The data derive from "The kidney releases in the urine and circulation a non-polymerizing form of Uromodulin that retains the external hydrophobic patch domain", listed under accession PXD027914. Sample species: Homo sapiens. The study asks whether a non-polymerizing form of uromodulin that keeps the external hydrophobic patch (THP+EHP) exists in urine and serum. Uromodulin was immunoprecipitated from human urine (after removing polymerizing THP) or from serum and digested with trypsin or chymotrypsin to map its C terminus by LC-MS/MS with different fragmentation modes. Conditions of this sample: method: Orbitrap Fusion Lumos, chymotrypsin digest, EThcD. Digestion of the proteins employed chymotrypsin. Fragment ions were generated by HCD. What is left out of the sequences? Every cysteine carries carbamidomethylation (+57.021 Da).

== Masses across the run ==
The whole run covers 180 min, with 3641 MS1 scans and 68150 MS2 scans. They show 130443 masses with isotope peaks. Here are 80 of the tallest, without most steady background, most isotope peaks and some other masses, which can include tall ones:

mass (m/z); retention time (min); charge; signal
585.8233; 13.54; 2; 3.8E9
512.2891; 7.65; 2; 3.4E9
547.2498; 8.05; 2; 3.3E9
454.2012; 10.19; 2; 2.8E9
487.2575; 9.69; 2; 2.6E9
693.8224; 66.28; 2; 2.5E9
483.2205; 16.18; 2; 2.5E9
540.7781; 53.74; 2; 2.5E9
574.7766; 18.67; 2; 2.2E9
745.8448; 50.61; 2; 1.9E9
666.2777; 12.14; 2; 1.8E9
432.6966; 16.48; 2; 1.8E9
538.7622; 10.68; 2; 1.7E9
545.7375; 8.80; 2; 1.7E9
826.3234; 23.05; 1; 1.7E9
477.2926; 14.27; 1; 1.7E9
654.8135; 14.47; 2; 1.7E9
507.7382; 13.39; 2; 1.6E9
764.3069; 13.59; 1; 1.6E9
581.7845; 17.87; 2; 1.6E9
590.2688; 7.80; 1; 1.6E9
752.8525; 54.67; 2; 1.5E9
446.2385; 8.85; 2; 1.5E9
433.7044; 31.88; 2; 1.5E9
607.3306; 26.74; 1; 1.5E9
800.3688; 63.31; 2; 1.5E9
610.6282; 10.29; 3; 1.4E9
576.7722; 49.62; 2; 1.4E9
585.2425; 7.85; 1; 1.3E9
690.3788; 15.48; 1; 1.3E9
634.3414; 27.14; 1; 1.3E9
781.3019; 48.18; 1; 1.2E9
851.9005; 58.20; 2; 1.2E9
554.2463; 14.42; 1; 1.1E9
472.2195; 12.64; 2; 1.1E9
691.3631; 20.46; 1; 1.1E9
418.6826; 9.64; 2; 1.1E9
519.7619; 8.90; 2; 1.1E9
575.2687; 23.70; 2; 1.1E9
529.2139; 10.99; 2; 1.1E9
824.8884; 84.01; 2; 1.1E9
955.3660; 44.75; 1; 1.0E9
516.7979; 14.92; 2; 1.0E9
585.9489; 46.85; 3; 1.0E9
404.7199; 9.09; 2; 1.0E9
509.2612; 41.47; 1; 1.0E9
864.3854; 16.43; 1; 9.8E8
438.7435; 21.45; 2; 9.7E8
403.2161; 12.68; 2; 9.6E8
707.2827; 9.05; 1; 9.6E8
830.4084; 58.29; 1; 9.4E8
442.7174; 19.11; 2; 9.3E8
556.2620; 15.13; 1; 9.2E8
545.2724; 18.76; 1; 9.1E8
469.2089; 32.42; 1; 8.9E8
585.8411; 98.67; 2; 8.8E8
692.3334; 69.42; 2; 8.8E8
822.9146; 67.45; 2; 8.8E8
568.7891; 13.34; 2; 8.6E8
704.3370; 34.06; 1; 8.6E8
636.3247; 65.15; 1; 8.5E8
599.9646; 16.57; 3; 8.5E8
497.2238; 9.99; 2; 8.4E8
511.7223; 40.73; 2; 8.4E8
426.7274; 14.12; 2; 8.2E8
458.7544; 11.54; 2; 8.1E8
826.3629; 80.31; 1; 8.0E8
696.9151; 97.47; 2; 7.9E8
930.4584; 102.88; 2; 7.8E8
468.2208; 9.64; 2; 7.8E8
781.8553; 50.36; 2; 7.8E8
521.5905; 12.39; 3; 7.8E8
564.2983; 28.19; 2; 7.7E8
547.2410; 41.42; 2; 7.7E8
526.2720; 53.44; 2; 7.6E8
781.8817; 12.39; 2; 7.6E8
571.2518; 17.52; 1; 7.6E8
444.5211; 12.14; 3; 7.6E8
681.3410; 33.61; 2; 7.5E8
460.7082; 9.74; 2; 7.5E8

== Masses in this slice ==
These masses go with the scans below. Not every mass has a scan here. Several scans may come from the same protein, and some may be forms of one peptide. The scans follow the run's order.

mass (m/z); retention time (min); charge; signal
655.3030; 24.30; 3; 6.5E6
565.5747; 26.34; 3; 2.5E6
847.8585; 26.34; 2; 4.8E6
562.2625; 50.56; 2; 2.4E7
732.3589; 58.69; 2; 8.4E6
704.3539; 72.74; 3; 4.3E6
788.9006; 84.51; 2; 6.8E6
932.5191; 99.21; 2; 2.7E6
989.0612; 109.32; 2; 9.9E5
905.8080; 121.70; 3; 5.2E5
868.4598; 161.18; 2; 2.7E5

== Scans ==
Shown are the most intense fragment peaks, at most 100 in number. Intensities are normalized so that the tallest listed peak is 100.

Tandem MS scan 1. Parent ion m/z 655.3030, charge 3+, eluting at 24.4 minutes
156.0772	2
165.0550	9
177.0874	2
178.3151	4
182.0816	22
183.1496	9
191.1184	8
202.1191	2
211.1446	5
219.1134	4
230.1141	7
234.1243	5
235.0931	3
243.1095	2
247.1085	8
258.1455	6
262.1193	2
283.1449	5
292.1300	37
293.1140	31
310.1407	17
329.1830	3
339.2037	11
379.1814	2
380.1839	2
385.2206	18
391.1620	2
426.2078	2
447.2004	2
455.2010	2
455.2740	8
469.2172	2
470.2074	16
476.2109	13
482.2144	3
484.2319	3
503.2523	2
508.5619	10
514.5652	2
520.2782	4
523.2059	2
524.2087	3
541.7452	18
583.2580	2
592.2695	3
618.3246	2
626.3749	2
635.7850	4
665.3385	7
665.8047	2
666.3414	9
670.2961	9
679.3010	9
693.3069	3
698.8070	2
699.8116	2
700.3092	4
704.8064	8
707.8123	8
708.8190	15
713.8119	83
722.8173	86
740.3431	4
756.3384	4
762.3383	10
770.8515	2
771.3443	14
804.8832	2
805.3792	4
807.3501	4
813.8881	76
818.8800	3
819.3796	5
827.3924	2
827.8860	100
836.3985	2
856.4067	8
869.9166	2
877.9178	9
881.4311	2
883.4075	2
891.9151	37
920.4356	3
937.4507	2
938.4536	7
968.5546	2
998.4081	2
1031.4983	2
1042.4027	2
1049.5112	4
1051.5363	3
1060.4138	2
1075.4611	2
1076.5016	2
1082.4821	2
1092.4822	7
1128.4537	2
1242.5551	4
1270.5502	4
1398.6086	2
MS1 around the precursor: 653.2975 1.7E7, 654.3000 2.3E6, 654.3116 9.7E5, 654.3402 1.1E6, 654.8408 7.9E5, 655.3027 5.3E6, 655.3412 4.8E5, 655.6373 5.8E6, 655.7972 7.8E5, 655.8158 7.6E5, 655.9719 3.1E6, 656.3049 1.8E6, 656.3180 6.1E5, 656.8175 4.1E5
Peptide: RLDCRHEN(+0.98)TSSSPIQY
Chance of being right: 0.99
Fragment assignments: 182.0816: y1, 310.1407: y2, 520.2782: y4, 385.2206: b3, 484.2319: b7^2, 1082.4821: b8, 541.7452: b8^2, 592.2695: b9^2, 635.7850: b10^2, 679.3010: b11^2, 722.8173: b12^2, 771.3443: b13^2, 827.8860: b14^2, 891.9151: b15^2, 292.1300: y2-H2O, 293.1140: y2-NH3, 503.2523: y4-NH3, 583.2580: b9-H2O^2, 670.2961: b11-H2O^2, 713.8119: b12-H2O^2, 762.3383: b13-H2O^2, 818.8800: b14-H2O^2, 819.3796: b14-NH3^2, 883.4075: b15-NH3^2, 183.1496: internal-PI-CO, 211.1446: internal-PI, 339.2037: internal-PIQ

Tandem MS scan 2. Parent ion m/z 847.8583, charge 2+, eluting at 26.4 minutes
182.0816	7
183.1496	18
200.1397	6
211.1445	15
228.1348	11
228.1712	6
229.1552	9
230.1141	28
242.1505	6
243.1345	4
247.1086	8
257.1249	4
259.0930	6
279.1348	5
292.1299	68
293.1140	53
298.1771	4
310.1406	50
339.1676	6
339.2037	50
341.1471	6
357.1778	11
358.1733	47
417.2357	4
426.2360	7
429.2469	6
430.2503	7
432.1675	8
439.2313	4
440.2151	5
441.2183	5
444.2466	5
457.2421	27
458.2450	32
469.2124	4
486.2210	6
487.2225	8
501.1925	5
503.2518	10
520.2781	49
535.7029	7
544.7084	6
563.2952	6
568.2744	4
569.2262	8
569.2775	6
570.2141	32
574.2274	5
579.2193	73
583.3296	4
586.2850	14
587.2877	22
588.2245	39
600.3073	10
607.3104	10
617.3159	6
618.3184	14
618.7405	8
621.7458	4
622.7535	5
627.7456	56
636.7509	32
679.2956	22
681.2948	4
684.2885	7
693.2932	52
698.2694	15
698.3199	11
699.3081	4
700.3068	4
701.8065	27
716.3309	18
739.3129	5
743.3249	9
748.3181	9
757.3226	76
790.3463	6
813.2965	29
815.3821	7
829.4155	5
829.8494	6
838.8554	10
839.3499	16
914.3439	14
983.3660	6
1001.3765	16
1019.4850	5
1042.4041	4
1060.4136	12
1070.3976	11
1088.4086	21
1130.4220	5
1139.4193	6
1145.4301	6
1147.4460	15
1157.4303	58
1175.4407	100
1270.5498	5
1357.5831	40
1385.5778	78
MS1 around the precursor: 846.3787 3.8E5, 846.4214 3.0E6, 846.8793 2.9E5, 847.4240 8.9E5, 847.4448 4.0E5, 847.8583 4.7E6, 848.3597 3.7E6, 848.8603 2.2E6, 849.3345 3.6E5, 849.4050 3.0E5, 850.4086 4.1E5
Compared with scan 1, this peptide measures about 269.19 Da lighter. Recurring here: scan 1's y1, y2 and y4. Shifted by that mass, divided by the ion's charge: that scan's b8 to 813.2965 (b6 here), b10^2 to 501.1925 (b8^2 here), b11^2 to 544.7084 (b9^2 here), b12^2 to 588.2245 (b10^2 here), b13^2 to 636.7509 (b11^2 here).
Peptide: DCRHEN(+0.98)TSSSPIQY
Chance of being right: 0.99
Fragment assignments: 182.0816: y1, 310.1406: y2, 520.2781: y4, 607.3104: y5, 790.3463: y13^2, 432.1675: b3, 569.2262: b4, 698.2694: b5, 813.2965: b6, 914.3439: b7, 1001.3765: b8, 501.1925: b8^2, 1088.4086: b9, 544.7084: b9^2, 1175.4407: b10, 588.2245: b10^2, 636.7509: b11^2, 1385.5778: b12, 693.2932: b12^2, 757.3226: b13^2, 292.1299: y2-H2O, 293.1140: y2-NH3, 503.2518: y4-NH3, 983.3660: b8-H2O, 1070.3976: b9-H2O, 535.7029: b9-H2O^2, 1157.4303: b10-H2O, 579.2193: b10-H2O^2, 627.7456: b11-H2O^2, 684.2885: b12-H2O^2, 748.3181: b13-H2O^2, 1060.4136: a9, 1147.4460: a10, 1357.5831: a12, 838.8554: precursor-H2O^2, 839.3499: precursor-NH3^2, 183.1496: internal-PI-CO, 211.1445: internal-PI, 242.1505: internal-IQ, 298.1771: internal-SPI, 339.2037: internal-PIQ, 426.2360: internal-SPIQ

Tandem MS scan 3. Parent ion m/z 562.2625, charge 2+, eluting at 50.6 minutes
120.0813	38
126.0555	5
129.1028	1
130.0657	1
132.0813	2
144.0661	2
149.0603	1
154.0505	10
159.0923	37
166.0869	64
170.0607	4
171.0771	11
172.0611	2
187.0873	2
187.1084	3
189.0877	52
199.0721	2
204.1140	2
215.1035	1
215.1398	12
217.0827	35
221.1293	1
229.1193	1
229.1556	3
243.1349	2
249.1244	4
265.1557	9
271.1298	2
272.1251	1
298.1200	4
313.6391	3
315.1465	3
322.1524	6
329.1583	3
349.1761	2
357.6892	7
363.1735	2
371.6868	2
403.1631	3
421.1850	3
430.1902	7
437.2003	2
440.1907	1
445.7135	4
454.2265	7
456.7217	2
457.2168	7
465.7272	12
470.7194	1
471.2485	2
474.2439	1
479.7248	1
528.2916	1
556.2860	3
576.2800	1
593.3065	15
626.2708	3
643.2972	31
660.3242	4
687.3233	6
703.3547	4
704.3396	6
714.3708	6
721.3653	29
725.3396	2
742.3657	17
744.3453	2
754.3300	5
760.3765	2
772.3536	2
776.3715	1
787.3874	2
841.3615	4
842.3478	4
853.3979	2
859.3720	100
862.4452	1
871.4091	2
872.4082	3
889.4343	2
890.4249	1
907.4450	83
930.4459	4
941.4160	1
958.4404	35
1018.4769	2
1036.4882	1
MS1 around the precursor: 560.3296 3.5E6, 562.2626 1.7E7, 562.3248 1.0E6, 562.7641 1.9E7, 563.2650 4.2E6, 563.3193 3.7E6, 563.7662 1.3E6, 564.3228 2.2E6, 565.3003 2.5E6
Peptide: SEWQRGDVF
Chance of being right: 0.99
Fragment assignments: 166.0869: y1, 265.1557: y2, 437.2003: y4, 593.3065: y5, 721.3653: y6, 907.4450: y7, 454.2265: y7^2, 1036.4882: y8, 217.0827: b2, 403.1631: b3, 687.3233: b5, 744.3453: b6, 859.3720: b7, 430.1902: b7^2, 958.4404: b8, 479.7248: b8^2, 576.2800: y5-NH3, 703.3547: y6-H2O, 704.3396: y6-NH3, 889.4343: y7-H2O, 890.4249: y7-NH3, 445.7135: y7-NH3^2, 1018.4769: y8-H2O, 199.0721: b2-H2O, 841.3615: b7-H2O, 842.3478: b7-NH3, 421.1850: b7-H2O^2, 941.4160: b8-NH3, 470.7194: b8-H2O^2, 189.0877: a2, 930.4459: a8, 187.1084: internal-DV-CO, 215.1035: internal-DV, 272.1251: internal-GDV, 315.1465: internal-WQ, 329.1583: internal-RGD, 457.2168: internal-QRGD, 471.2485: internal-WQR, 120.0813: imm F, 159.0923: imm W

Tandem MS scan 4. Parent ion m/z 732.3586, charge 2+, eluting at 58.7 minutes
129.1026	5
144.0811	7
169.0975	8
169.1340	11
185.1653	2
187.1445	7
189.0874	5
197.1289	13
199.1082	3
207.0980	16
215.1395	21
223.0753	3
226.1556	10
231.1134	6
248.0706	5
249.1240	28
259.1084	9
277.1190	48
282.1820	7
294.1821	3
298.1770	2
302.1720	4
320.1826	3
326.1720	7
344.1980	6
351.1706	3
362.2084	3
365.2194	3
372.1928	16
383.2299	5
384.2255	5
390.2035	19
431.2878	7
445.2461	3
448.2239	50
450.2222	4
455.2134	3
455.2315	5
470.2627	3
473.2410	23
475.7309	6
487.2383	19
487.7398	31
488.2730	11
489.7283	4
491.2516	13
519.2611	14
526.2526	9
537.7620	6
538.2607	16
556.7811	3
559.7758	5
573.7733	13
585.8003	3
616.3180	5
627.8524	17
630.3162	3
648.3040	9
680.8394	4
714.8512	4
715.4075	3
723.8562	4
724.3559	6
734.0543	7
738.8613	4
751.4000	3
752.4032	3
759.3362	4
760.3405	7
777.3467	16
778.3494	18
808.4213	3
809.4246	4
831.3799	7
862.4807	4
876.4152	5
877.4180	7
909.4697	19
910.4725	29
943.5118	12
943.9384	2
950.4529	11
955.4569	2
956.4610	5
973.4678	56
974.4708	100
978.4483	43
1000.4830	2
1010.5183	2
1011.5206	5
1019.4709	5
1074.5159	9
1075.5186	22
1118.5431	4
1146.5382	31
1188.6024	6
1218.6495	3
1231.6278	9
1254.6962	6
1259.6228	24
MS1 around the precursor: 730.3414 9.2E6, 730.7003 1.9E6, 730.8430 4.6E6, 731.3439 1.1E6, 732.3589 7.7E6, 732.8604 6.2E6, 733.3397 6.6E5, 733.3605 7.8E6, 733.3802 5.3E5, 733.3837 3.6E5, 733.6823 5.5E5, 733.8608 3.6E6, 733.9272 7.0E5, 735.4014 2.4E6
Peptide: EFLTPVEEAPKGM(+15.99)
Chance of being right: 0.99
Fragment assignments: 223.0753: y2, 351.1706: y3, 448.2239: y4, 519.2611: y5, 648.3040: y6, 777.3467: y7, 876.4152: y8, 973.4678: y9, 487.2383: y9^2, 1074.5159: y10, 537.7620: y10^2, 277.1190: b2, 390.2035: b3, 491.2516: b4, 384.2255: y4-CH4SO, 759.3362: y7-H2O, 909.4697: y9-CH4SO, 955.4569: y9-H2O, 1010.5183: y10-CH4SO, 259.1084: b2-H2O, 372.1928: b3-H2O, 473.2410: b4-H2O, 249.1240: a2, 362.2084: a3, 298.1770: internal-TPV, 326.1720: internal-PVE, 455.2134: internal-PVEE, 526.2526: internal-PVEEA

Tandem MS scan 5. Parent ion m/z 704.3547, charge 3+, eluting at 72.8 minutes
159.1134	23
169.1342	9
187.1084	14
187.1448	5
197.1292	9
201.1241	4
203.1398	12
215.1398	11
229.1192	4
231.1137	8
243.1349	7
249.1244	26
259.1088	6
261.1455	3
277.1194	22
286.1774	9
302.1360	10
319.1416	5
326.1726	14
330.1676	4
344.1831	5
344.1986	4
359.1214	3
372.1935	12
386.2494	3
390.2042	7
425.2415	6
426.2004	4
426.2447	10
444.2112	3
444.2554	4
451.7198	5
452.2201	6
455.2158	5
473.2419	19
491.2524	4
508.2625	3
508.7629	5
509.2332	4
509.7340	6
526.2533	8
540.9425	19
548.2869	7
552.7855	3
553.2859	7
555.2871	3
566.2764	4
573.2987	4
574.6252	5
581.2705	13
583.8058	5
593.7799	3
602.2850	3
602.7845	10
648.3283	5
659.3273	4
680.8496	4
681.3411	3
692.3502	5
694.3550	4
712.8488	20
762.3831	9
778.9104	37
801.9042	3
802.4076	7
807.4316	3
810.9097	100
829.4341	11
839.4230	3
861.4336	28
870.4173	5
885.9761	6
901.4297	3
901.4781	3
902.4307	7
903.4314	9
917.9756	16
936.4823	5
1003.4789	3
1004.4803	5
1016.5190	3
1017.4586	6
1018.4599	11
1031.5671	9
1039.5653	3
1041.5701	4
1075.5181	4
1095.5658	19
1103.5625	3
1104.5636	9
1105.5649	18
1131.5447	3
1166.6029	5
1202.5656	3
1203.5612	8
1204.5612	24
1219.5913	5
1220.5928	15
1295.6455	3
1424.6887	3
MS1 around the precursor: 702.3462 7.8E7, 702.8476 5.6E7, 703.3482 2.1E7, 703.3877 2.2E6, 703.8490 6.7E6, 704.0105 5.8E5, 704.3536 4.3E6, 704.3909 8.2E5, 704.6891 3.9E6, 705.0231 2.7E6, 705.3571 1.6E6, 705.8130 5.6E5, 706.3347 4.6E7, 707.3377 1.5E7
Compared with scan 4, this peptide measures about 647.34 Da heavier. Recurring here: that scan's b2, b3 and b4. Shifted by that mass: scan 4's y2 to 870.4173 (y8 here), y4 to 1095.5658 (y10 here), y5 to 1166.6029 (y11 here), y6 to 1295.6455 (y12 here), y7 to 1424.6887 (y13 here).
Peptide: EFLTPVEEAPKGM(+15.99)LARGSY
Chance of being right: 0.99
Fragment assignments: 870.4173: y8, 1095.5658: y10, 548.2869: y10^2, 1166.6029: y11, 583.8058: y11^2, 1295.6455: y12, 648.3283: y12^2, 1424.6887: y13, 712.8488: y13^2, 762.3831: y14^2, 810.9097: y15^2, 861.4336: y16^2, 574.6252: y16^3, 917.9756: y17^2, 277.1194: b2, 390.2042: b3, 491.2524: b4, 1031.5671: y10-CH4SO, 680.8496: y13-CH4SO^2, 778.9104: y15-CH4SO^2, 801.9042: y15-H2O^2, 829.4341: y16-CH4SO^2, 885.9761: y17-CH4SO^2, 259.1088: b2-H2O, 372.1935: b3-H2O, 473.2419: b4-H2O, 249.1244: a2, 326.1726: internal-PVE, 455.2158: internal-PVEE, 526.2533: internal-PVEEA

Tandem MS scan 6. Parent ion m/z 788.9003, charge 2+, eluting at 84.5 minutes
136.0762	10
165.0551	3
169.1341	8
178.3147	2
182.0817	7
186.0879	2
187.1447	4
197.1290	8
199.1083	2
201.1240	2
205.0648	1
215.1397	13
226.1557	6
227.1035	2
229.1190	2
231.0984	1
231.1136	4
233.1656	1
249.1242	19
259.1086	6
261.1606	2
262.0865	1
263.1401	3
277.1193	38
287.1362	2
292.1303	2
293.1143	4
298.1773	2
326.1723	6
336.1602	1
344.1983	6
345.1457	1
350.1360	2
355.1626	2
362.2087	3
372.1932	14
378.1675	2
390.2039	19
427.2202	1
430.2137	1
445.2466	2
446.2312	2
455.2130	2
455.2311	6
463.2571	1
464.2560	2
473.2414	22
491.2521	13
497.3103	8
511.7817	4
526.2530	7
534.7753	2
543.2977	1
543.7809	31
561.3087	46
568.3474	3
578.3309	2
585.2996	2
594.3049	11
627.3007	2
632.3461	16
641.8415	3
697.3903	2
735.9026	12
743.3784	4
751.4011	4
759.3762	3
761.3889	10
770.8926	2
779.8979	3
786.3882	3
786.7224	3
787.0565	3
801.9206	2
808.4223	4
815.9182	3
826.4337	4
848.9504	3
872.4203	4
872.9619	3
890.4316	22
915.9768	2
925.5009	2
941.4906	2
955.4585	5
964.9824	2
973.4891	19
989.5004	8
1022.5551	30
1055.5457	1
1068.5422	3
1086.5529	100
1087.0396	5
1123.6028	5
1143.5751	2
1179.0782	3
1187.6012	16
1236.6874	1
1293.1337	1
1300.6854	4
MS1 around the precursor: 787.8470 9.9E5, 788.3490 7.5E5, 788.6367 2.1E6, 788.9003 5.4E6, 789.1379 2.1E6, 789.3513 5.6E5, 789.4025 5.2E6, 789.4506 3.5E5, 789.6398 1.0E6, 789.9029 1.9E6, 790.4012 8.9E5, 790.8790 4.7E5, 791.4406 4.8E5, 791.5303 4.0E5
Compared with scan 4, the neutral mass is about 113.08 Da heavier. The peaks in common include that scan's b2, b3 and b4. Moved by the same mass: scan 4's y2 to 336.1602 (y3 here), y3 to 464.2560 (y4 here), y4 to 561.3087 (y5 here), y5 to 632.3461 (y6 here), y6 to 761.3889 (y7 here).
Peptide: EFLTPVEEAPKGM(+15.99)L
Chance of being right: 0.99
Fragment assignments: 336.1602: y3, 464.2560: y4, 561.3087: y5, 632.3461: y6, 761.3889: y7, 890.4316: y8, 989.5004: y9, 1086.5529: y10, 543.7809: y10^2, 1187.6012: y11, 594.3049: y11^2, 1300.6854: y12, 277.1193: b2, 390.2039: b3, 491.2521: b4, 215.1397: y2-CH4SO, 497.3103: y5-CH4SO, 568.3474: y6-CH4SO, 697.3903: y7-CH4SO, 743.3784: y7-H2O, 826.4337: y8-CH4SO, 872.4203: y8-H2O, 925.5009: y9-CH4SO, 1022.5551: y10-CH4SO, 1068.5422: y10-H2O, 511.7817: y10-CH4SO^2, 534.7753: y10-H2O^2, 1123.6028: y11-CH4SO, 585.2996: y11-H2O^2, 1236.6874: y12-CH4SO, 641.8415: y12-H2O^2, 259.1086: b2-H2O, 372.1932: b3-H2O, 473.2414: b4-H2O, 249.1242: a2, 362.2087: a3, 463.2571: a4, 779.8979: precursor-H2O^2, 169.1341: internal-PV-CO, 197.1290: internal-PV, 199.1083: internal-TP, 201.1240: internal-VE-CO, 205.0648: internal-GM(+15.99), 226.1557: internal-PK, 229.1190: internal-VE, 233.1656: internal-FL-CO, 261.1606: internal-FL, 298.1773: internal-TPV, 326.1723: internal-PVE, 427.2202: internal-TPVE, 430.2137: internal-PKGM(+15.99), 455.2130: internal-PVEE, 526.2530: internal-PVEEA

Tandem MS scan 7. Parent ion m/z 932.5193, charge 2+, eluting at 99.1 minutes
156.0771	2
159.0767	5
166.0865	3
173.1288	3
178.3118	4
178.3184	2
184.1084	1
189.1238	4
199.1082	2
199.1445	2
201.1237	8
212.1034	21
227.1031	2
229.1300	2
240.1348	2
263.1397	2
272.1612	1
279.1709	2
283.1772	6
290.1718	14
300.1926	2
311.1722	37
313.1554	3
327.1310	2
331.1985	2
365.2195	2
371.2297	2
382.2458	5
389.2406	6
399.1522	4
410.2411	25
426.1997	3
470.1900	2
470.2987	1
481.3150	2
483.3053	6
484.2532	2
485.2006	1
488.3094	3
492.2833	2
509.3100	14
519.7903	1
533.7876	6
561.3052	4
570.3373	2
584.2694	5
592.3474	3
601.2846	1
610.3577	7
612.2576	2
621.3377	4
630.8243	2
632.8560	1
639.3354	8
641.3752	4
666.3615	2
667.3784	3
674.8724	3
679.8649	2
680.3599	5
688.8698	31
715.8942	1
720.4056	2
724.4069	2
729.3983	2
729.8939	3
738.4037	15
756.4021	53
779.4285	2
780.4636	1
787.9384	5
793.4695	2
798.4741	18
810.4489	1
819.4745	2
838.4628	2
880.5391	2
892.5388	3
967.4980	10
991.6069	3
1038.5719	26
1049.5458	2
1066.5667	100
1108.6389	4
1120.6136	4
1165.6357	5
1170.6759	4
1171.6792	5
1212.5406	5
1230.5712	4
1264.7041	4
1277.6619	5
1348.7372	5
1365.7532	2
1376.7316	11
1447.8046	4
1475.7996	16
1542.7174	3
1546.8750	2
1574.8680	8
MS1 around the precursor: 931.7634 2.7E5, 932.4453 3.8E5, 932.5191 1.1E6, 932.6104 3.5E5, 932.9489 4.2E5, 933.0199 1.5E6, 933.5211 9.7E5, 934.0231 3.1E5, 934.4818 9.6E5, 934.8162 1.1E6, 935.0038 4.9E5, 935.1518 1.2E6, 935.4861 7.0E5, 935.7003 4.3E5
Peptide: GRVAVSADPNVPNVVVTGL
Chance of being right: 0.99
Fragment assignments: 189.1238: y2, 290.1718: y3, 389.2406: y4, 488.3094: y5, 798.4741: y8, 1108.6389: y11, 483.3053: b5, 570.3373: b6, 641.3752: b7, 756.4021: b8, 967.4980: b10, 484.2532: b10^2, 1066.5667: b11, 533.7876: b11^2, 1277.6619: b13, 639.3354: b13^2, 1376.7316: b14, 688.8698: b14^2, 1475.7996: b15, 738.4037: b15^2, 1574.8680: b16, 787.9384: b16^2, 838.4628: b17^2, 272.1612: y3-H2O, 371.2297: y4-H2O, 470.2987: y5-H2O, 780.4636: y8-H2O, 1049.5458: b11-NH3, 630.8243: b13-NH3^2, 679.8649: b14-H2O^2, 680.3599: b14-NH3^2, 729.3983: b15-H2O^2, 729.8939: b15-NH3^2, 779.4285: b16-NH3^2, 1038.5719: a11, 1348.7372: a14, 1447.8046: a15, 1546.8750: a16, 159.0767: internal-SA, 173.1288: internal-VT-CO, 184.1084: internal-PN-CO, 199.1445: internal-VV, 201.1237: internal-VT, 212.1034: internal-PN, 300.1926: internal-VVT, 311.1722: internal-PNV, 327.1310: internal-DPN, 410.2411: internal-VPNV, 426.1997: internal-DPNV, 509.3100: internal-PNVVV, 610.3577: internal-PNVVVT, 621.3377: internal-PNVPNV

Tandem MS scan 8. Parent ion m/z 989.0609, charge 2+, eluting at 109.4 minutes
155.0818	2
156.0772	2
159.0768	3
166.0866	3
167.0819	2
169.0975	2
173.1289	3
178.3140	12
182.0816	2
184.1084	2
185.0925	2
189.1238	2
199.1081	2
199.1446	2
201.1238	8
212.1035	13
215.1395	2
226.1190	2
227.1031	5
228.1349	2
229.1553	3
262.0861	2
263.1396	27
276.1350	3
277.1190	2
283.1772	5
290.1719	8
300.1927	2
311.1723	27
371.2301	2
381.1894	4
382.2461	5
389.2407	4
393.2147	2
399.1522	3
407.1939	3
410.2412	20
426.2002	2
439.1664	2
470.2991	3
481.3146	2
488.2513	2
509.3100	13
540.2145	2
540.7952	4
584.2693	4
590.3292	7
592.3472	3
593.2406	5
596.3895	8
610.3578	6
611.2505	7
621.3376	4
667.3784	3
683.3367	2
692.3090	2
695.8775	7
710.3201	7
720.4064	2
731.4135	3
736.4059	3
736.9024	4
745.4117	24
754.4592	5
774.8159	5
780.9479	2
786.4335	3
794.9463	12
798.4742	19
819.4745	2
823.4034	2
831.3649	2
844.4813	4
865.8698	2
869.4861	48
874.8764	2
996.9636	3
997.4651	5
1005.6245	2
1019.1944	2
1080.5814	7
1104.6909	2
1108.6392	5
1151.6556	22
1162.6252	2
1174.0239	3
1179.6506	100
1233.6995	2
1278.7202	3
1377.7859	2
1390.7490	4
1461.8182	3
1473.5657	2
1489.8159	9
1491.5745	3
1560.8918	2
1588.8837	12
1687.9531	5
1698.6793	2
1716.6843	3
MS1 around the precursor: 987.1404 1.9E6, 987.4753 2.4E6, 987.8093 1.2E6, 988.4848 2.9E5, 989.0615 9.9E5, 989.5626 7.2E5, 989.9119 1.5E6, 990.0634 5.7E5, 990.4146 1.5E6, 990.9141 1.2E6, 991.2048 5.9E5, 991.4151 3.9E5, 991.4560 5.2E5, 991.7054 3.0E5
Compared with scan 7, the neutral mass is about 113.08 Da heavier. Shared peaks include that scan's y2, y3, y4, y8 and y11. Shifted by that mass, divided by the ion's charge: that scan's b5 to 596.3895 (b6 here), b7 to 754.4592 (b8 here), b8 to 869.4861 (b9 here), b10 to 1080.5814 (b11 here), b10^2 to 540.7952 (b11^2 here).
Peptide: LGRVAVSADPNVPNVVVTGL
Chance of being right: 0.99
Fragment assignments: 189.1238: y2, 290.1719: y3, 389.2407: y4, 798.4742: y8, 1108.6392: y11, 596.3895: b6, 754.4592: b8, 869.4861: b9, 1080.5814: b11, 540.7952: b11^2, 1179.6506: b12, 590.3292: b12^2, 1390.7490: b14, 695.8775: b14^2, 1489.8159: b15, 745.4117: b15^2, 1588.8837: b16, 794.9463: b16^2, 1687.9531: b17, 844.4813: b17^2, 371.2301: y4-H2O, 470.2991: y5-H2O, 1162.6252: b12-NH3, 736.4059: b15-H2O^2, 736.9024: b15-NH3^2, 786.4335: b16-NH3^2, 1151.6556: a12, 1461.8182: a15, 1560.8918: a16, 159.0768: internal-SA, 173.1289: internal-VT-CO, 184.1084: internal-PN-CO, 199.1446: internal-VV, 201.1238: internal-VT, 212.1035: internal-PN, 300.1927: internal-VVT, 311.1723: internal-PNV, 410.2412: internal-VPNV, 426.2002: internal-DPNV, 509.3100: internal-PNVVV, 610.3578: internal-PNVVVT, 621.3376: internal-PNVPNV

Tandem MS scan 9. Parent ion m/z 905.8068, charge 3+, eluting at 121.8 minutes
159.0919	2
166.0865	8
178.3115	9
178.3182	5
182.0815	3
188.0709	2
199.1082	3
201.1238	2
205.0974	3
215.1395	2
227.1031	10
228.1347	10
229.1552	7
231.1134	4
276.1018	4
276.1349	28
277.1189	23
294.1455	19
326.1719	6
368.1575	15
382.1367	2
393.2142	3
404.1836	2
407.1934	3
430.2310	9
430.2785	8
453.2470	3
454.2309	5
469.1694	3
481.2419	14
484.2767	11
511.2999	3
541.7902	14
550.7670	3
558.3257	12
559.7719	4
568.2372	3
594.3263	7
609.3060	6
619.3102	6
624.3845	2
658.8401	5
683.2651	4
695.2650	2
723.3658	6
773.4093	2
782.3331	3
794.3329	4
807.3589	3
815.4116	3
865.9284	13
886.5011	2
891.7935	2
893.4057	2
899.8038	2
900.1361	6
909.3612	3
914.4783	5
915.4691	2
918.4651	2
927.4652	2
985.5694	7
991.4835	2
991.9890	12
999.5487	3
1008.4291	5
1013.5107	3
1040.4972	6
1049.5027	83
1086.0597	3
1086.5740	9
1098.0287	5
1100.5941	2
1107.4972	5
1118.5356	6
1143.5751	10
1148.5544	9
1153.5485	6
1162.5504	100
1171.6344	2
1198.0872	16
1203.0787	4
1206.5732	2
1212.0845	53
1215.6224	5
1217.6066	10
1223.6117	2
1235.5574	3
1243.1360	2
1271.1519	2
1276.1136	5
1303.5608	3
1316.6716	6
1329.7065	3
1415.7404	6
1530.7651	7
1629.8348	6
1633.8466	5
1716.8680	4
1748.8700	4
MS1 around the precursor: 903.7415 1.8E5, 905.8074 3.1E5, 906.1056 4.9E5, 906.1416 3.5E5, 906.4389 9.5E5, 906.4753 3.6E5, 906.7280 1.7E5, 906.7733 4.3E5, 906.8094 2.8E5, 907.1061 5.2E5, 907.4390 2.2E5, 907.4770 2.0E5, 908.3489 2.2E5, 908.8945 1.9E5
Peptide: IRGGRVVNDDFSEVADVLVEDGVVR
Chance of being right: 0.90
Fragment assignments: 430.2785: y4, 773.4093: y7, 886.5011: y8, 985.5694: y9, 1100.5941: y10, 1171.6344: y11, 1633.8466: y15, 1748.8700: y16, 1223.6117: y23^2, 484.2767: b9^2, 541.7902: b10^2, 1316.6716: b12, 658.8401: b12^2, 723.3658: b13^2, 865.9284: b16^2, 915.4691: b17^2, 1086.0597: b20^2, 1143.5751: b21^2, 1271.1519: b24^2, 899.8038: precursor-H2O^3, 900.1361: precursor-NH3^3

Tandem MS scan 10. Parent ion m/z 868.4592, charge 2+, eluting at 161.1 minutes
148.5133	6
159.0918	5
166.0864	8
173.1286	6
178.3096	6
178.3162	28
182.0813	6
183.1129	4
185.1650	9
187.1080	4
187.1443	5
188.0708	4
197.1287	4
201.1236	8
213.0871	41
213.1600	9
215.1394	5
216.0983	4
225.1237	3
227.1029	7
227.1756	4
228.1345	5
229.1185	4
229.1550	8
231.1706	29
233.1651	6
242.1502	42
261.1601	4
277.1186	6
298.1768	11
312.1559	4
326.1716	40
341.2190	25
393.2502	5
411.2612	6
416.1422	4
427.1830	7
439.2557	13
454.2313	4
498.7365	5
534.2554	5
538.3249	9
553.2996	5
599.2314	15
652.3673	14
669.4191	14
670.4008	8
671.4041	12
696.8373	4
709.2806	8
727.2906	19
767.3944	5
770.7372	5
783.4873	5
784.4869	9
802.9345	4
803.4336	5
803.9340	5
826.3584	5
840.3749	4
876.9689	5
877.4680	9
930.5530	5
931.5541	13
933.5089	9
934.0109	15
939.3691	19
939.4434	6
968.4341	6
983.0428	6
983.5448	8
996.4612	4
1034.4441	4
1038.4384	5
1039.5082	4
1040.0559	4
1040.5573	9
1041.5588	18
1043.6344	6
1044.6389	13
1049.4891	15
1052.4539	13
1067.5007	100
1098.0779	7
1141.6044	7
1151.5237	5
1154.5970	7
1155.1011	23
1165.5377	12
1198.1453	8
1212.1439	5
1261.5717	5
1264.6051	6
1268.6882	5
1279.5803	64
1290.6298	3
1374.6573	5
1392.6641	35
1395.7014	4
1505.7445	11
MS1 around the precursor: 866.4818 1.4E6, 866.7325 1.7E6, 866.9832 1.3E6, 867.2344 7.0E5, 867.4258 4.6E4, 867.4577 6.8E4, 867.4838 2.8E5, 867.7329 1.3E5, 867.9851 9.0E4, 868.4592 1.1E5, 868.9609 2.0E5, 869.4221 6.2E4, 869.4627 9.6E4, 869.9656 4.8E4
Peptide: LQVPDVDGDGAPDLLVL
Chance of being right: 0.99
Fragment assignments: 231.1706: y2, 669.4191: y6, 1395.7014: y14, 242.1502: b2, 341.2190: b3, 553.2996: b5, 652.3673: b6, 767.3944: b7, 939.4434: b9, 996.4612: b10, 1067.5007: b11, 1279.5803: b13, 1392.6641: b14, 1505.7445: b15, 213.1600: y2-H2O, 225.1237: b2-NH3, 1049.4891: b11-H2O, 1261.5717: b13-H2O, 1374.6573: b14-H2O, 1039.5082: a11, 312.1559: internal-VPD, 326.1716: internal-PDL, 427.1830: internal-PDVD, 439.2557: internal-PDLL, 538.3249: internal-PDLLV, 599.2314: internal-PDVDGD

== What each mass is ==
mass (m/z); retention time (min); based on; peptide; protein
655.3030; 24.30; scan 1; RLDCRHEN(+0.98)TSSSPIQY; THY1
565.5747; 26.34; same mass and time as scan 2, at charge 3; DCRHEN(+0.98)TSSSPIQY; THY1
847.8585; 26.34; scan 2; DCRHEN(+0.98)TSSSPIQY; THY1
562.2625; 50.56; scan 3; SEWQRGDVF; -
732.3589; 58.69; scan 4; EFLTPVEEAPKGM(+15.99); ARHGDIA (or a close relative)
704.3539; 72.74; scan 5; EFLTPVEEAPKGM(+15.99)LARGSY; ARHGDIA
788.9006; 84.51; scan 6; EFLTPVEEAPKGM(+15.99)L; ARHGDIA (or a close relative)
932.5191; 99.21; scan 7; GRVAVSADPNVPNVVVTGL; ARHGDIA
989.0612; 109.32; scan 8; LGRVAVSADPNVPNVVVTGL; ARHGDIA
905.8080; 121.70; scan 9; IRGGRVVNDDFSEVADVLVEDGVVR; DPYS
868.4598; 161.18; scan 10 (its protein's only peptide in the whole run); LQVPDVDGDGAPDLLVL; FAM234A (rests on one peptide)

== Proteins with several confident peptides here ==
- Scans 1 and 2: 2 peptides of Thy-1 membrane glycoprotein (THY1, P04216). These scans cover residues 35-50 of its 161 residues.
- Scans 4, 5, 6, 7 and 8: 5 peptides of Rho GDP-dissociation inhibitor 1 (ARHGDIA, P52565). These scans cover residues 56-75 and 157-175 of its 204 residues. 2 of the peptides could also come from a close relative.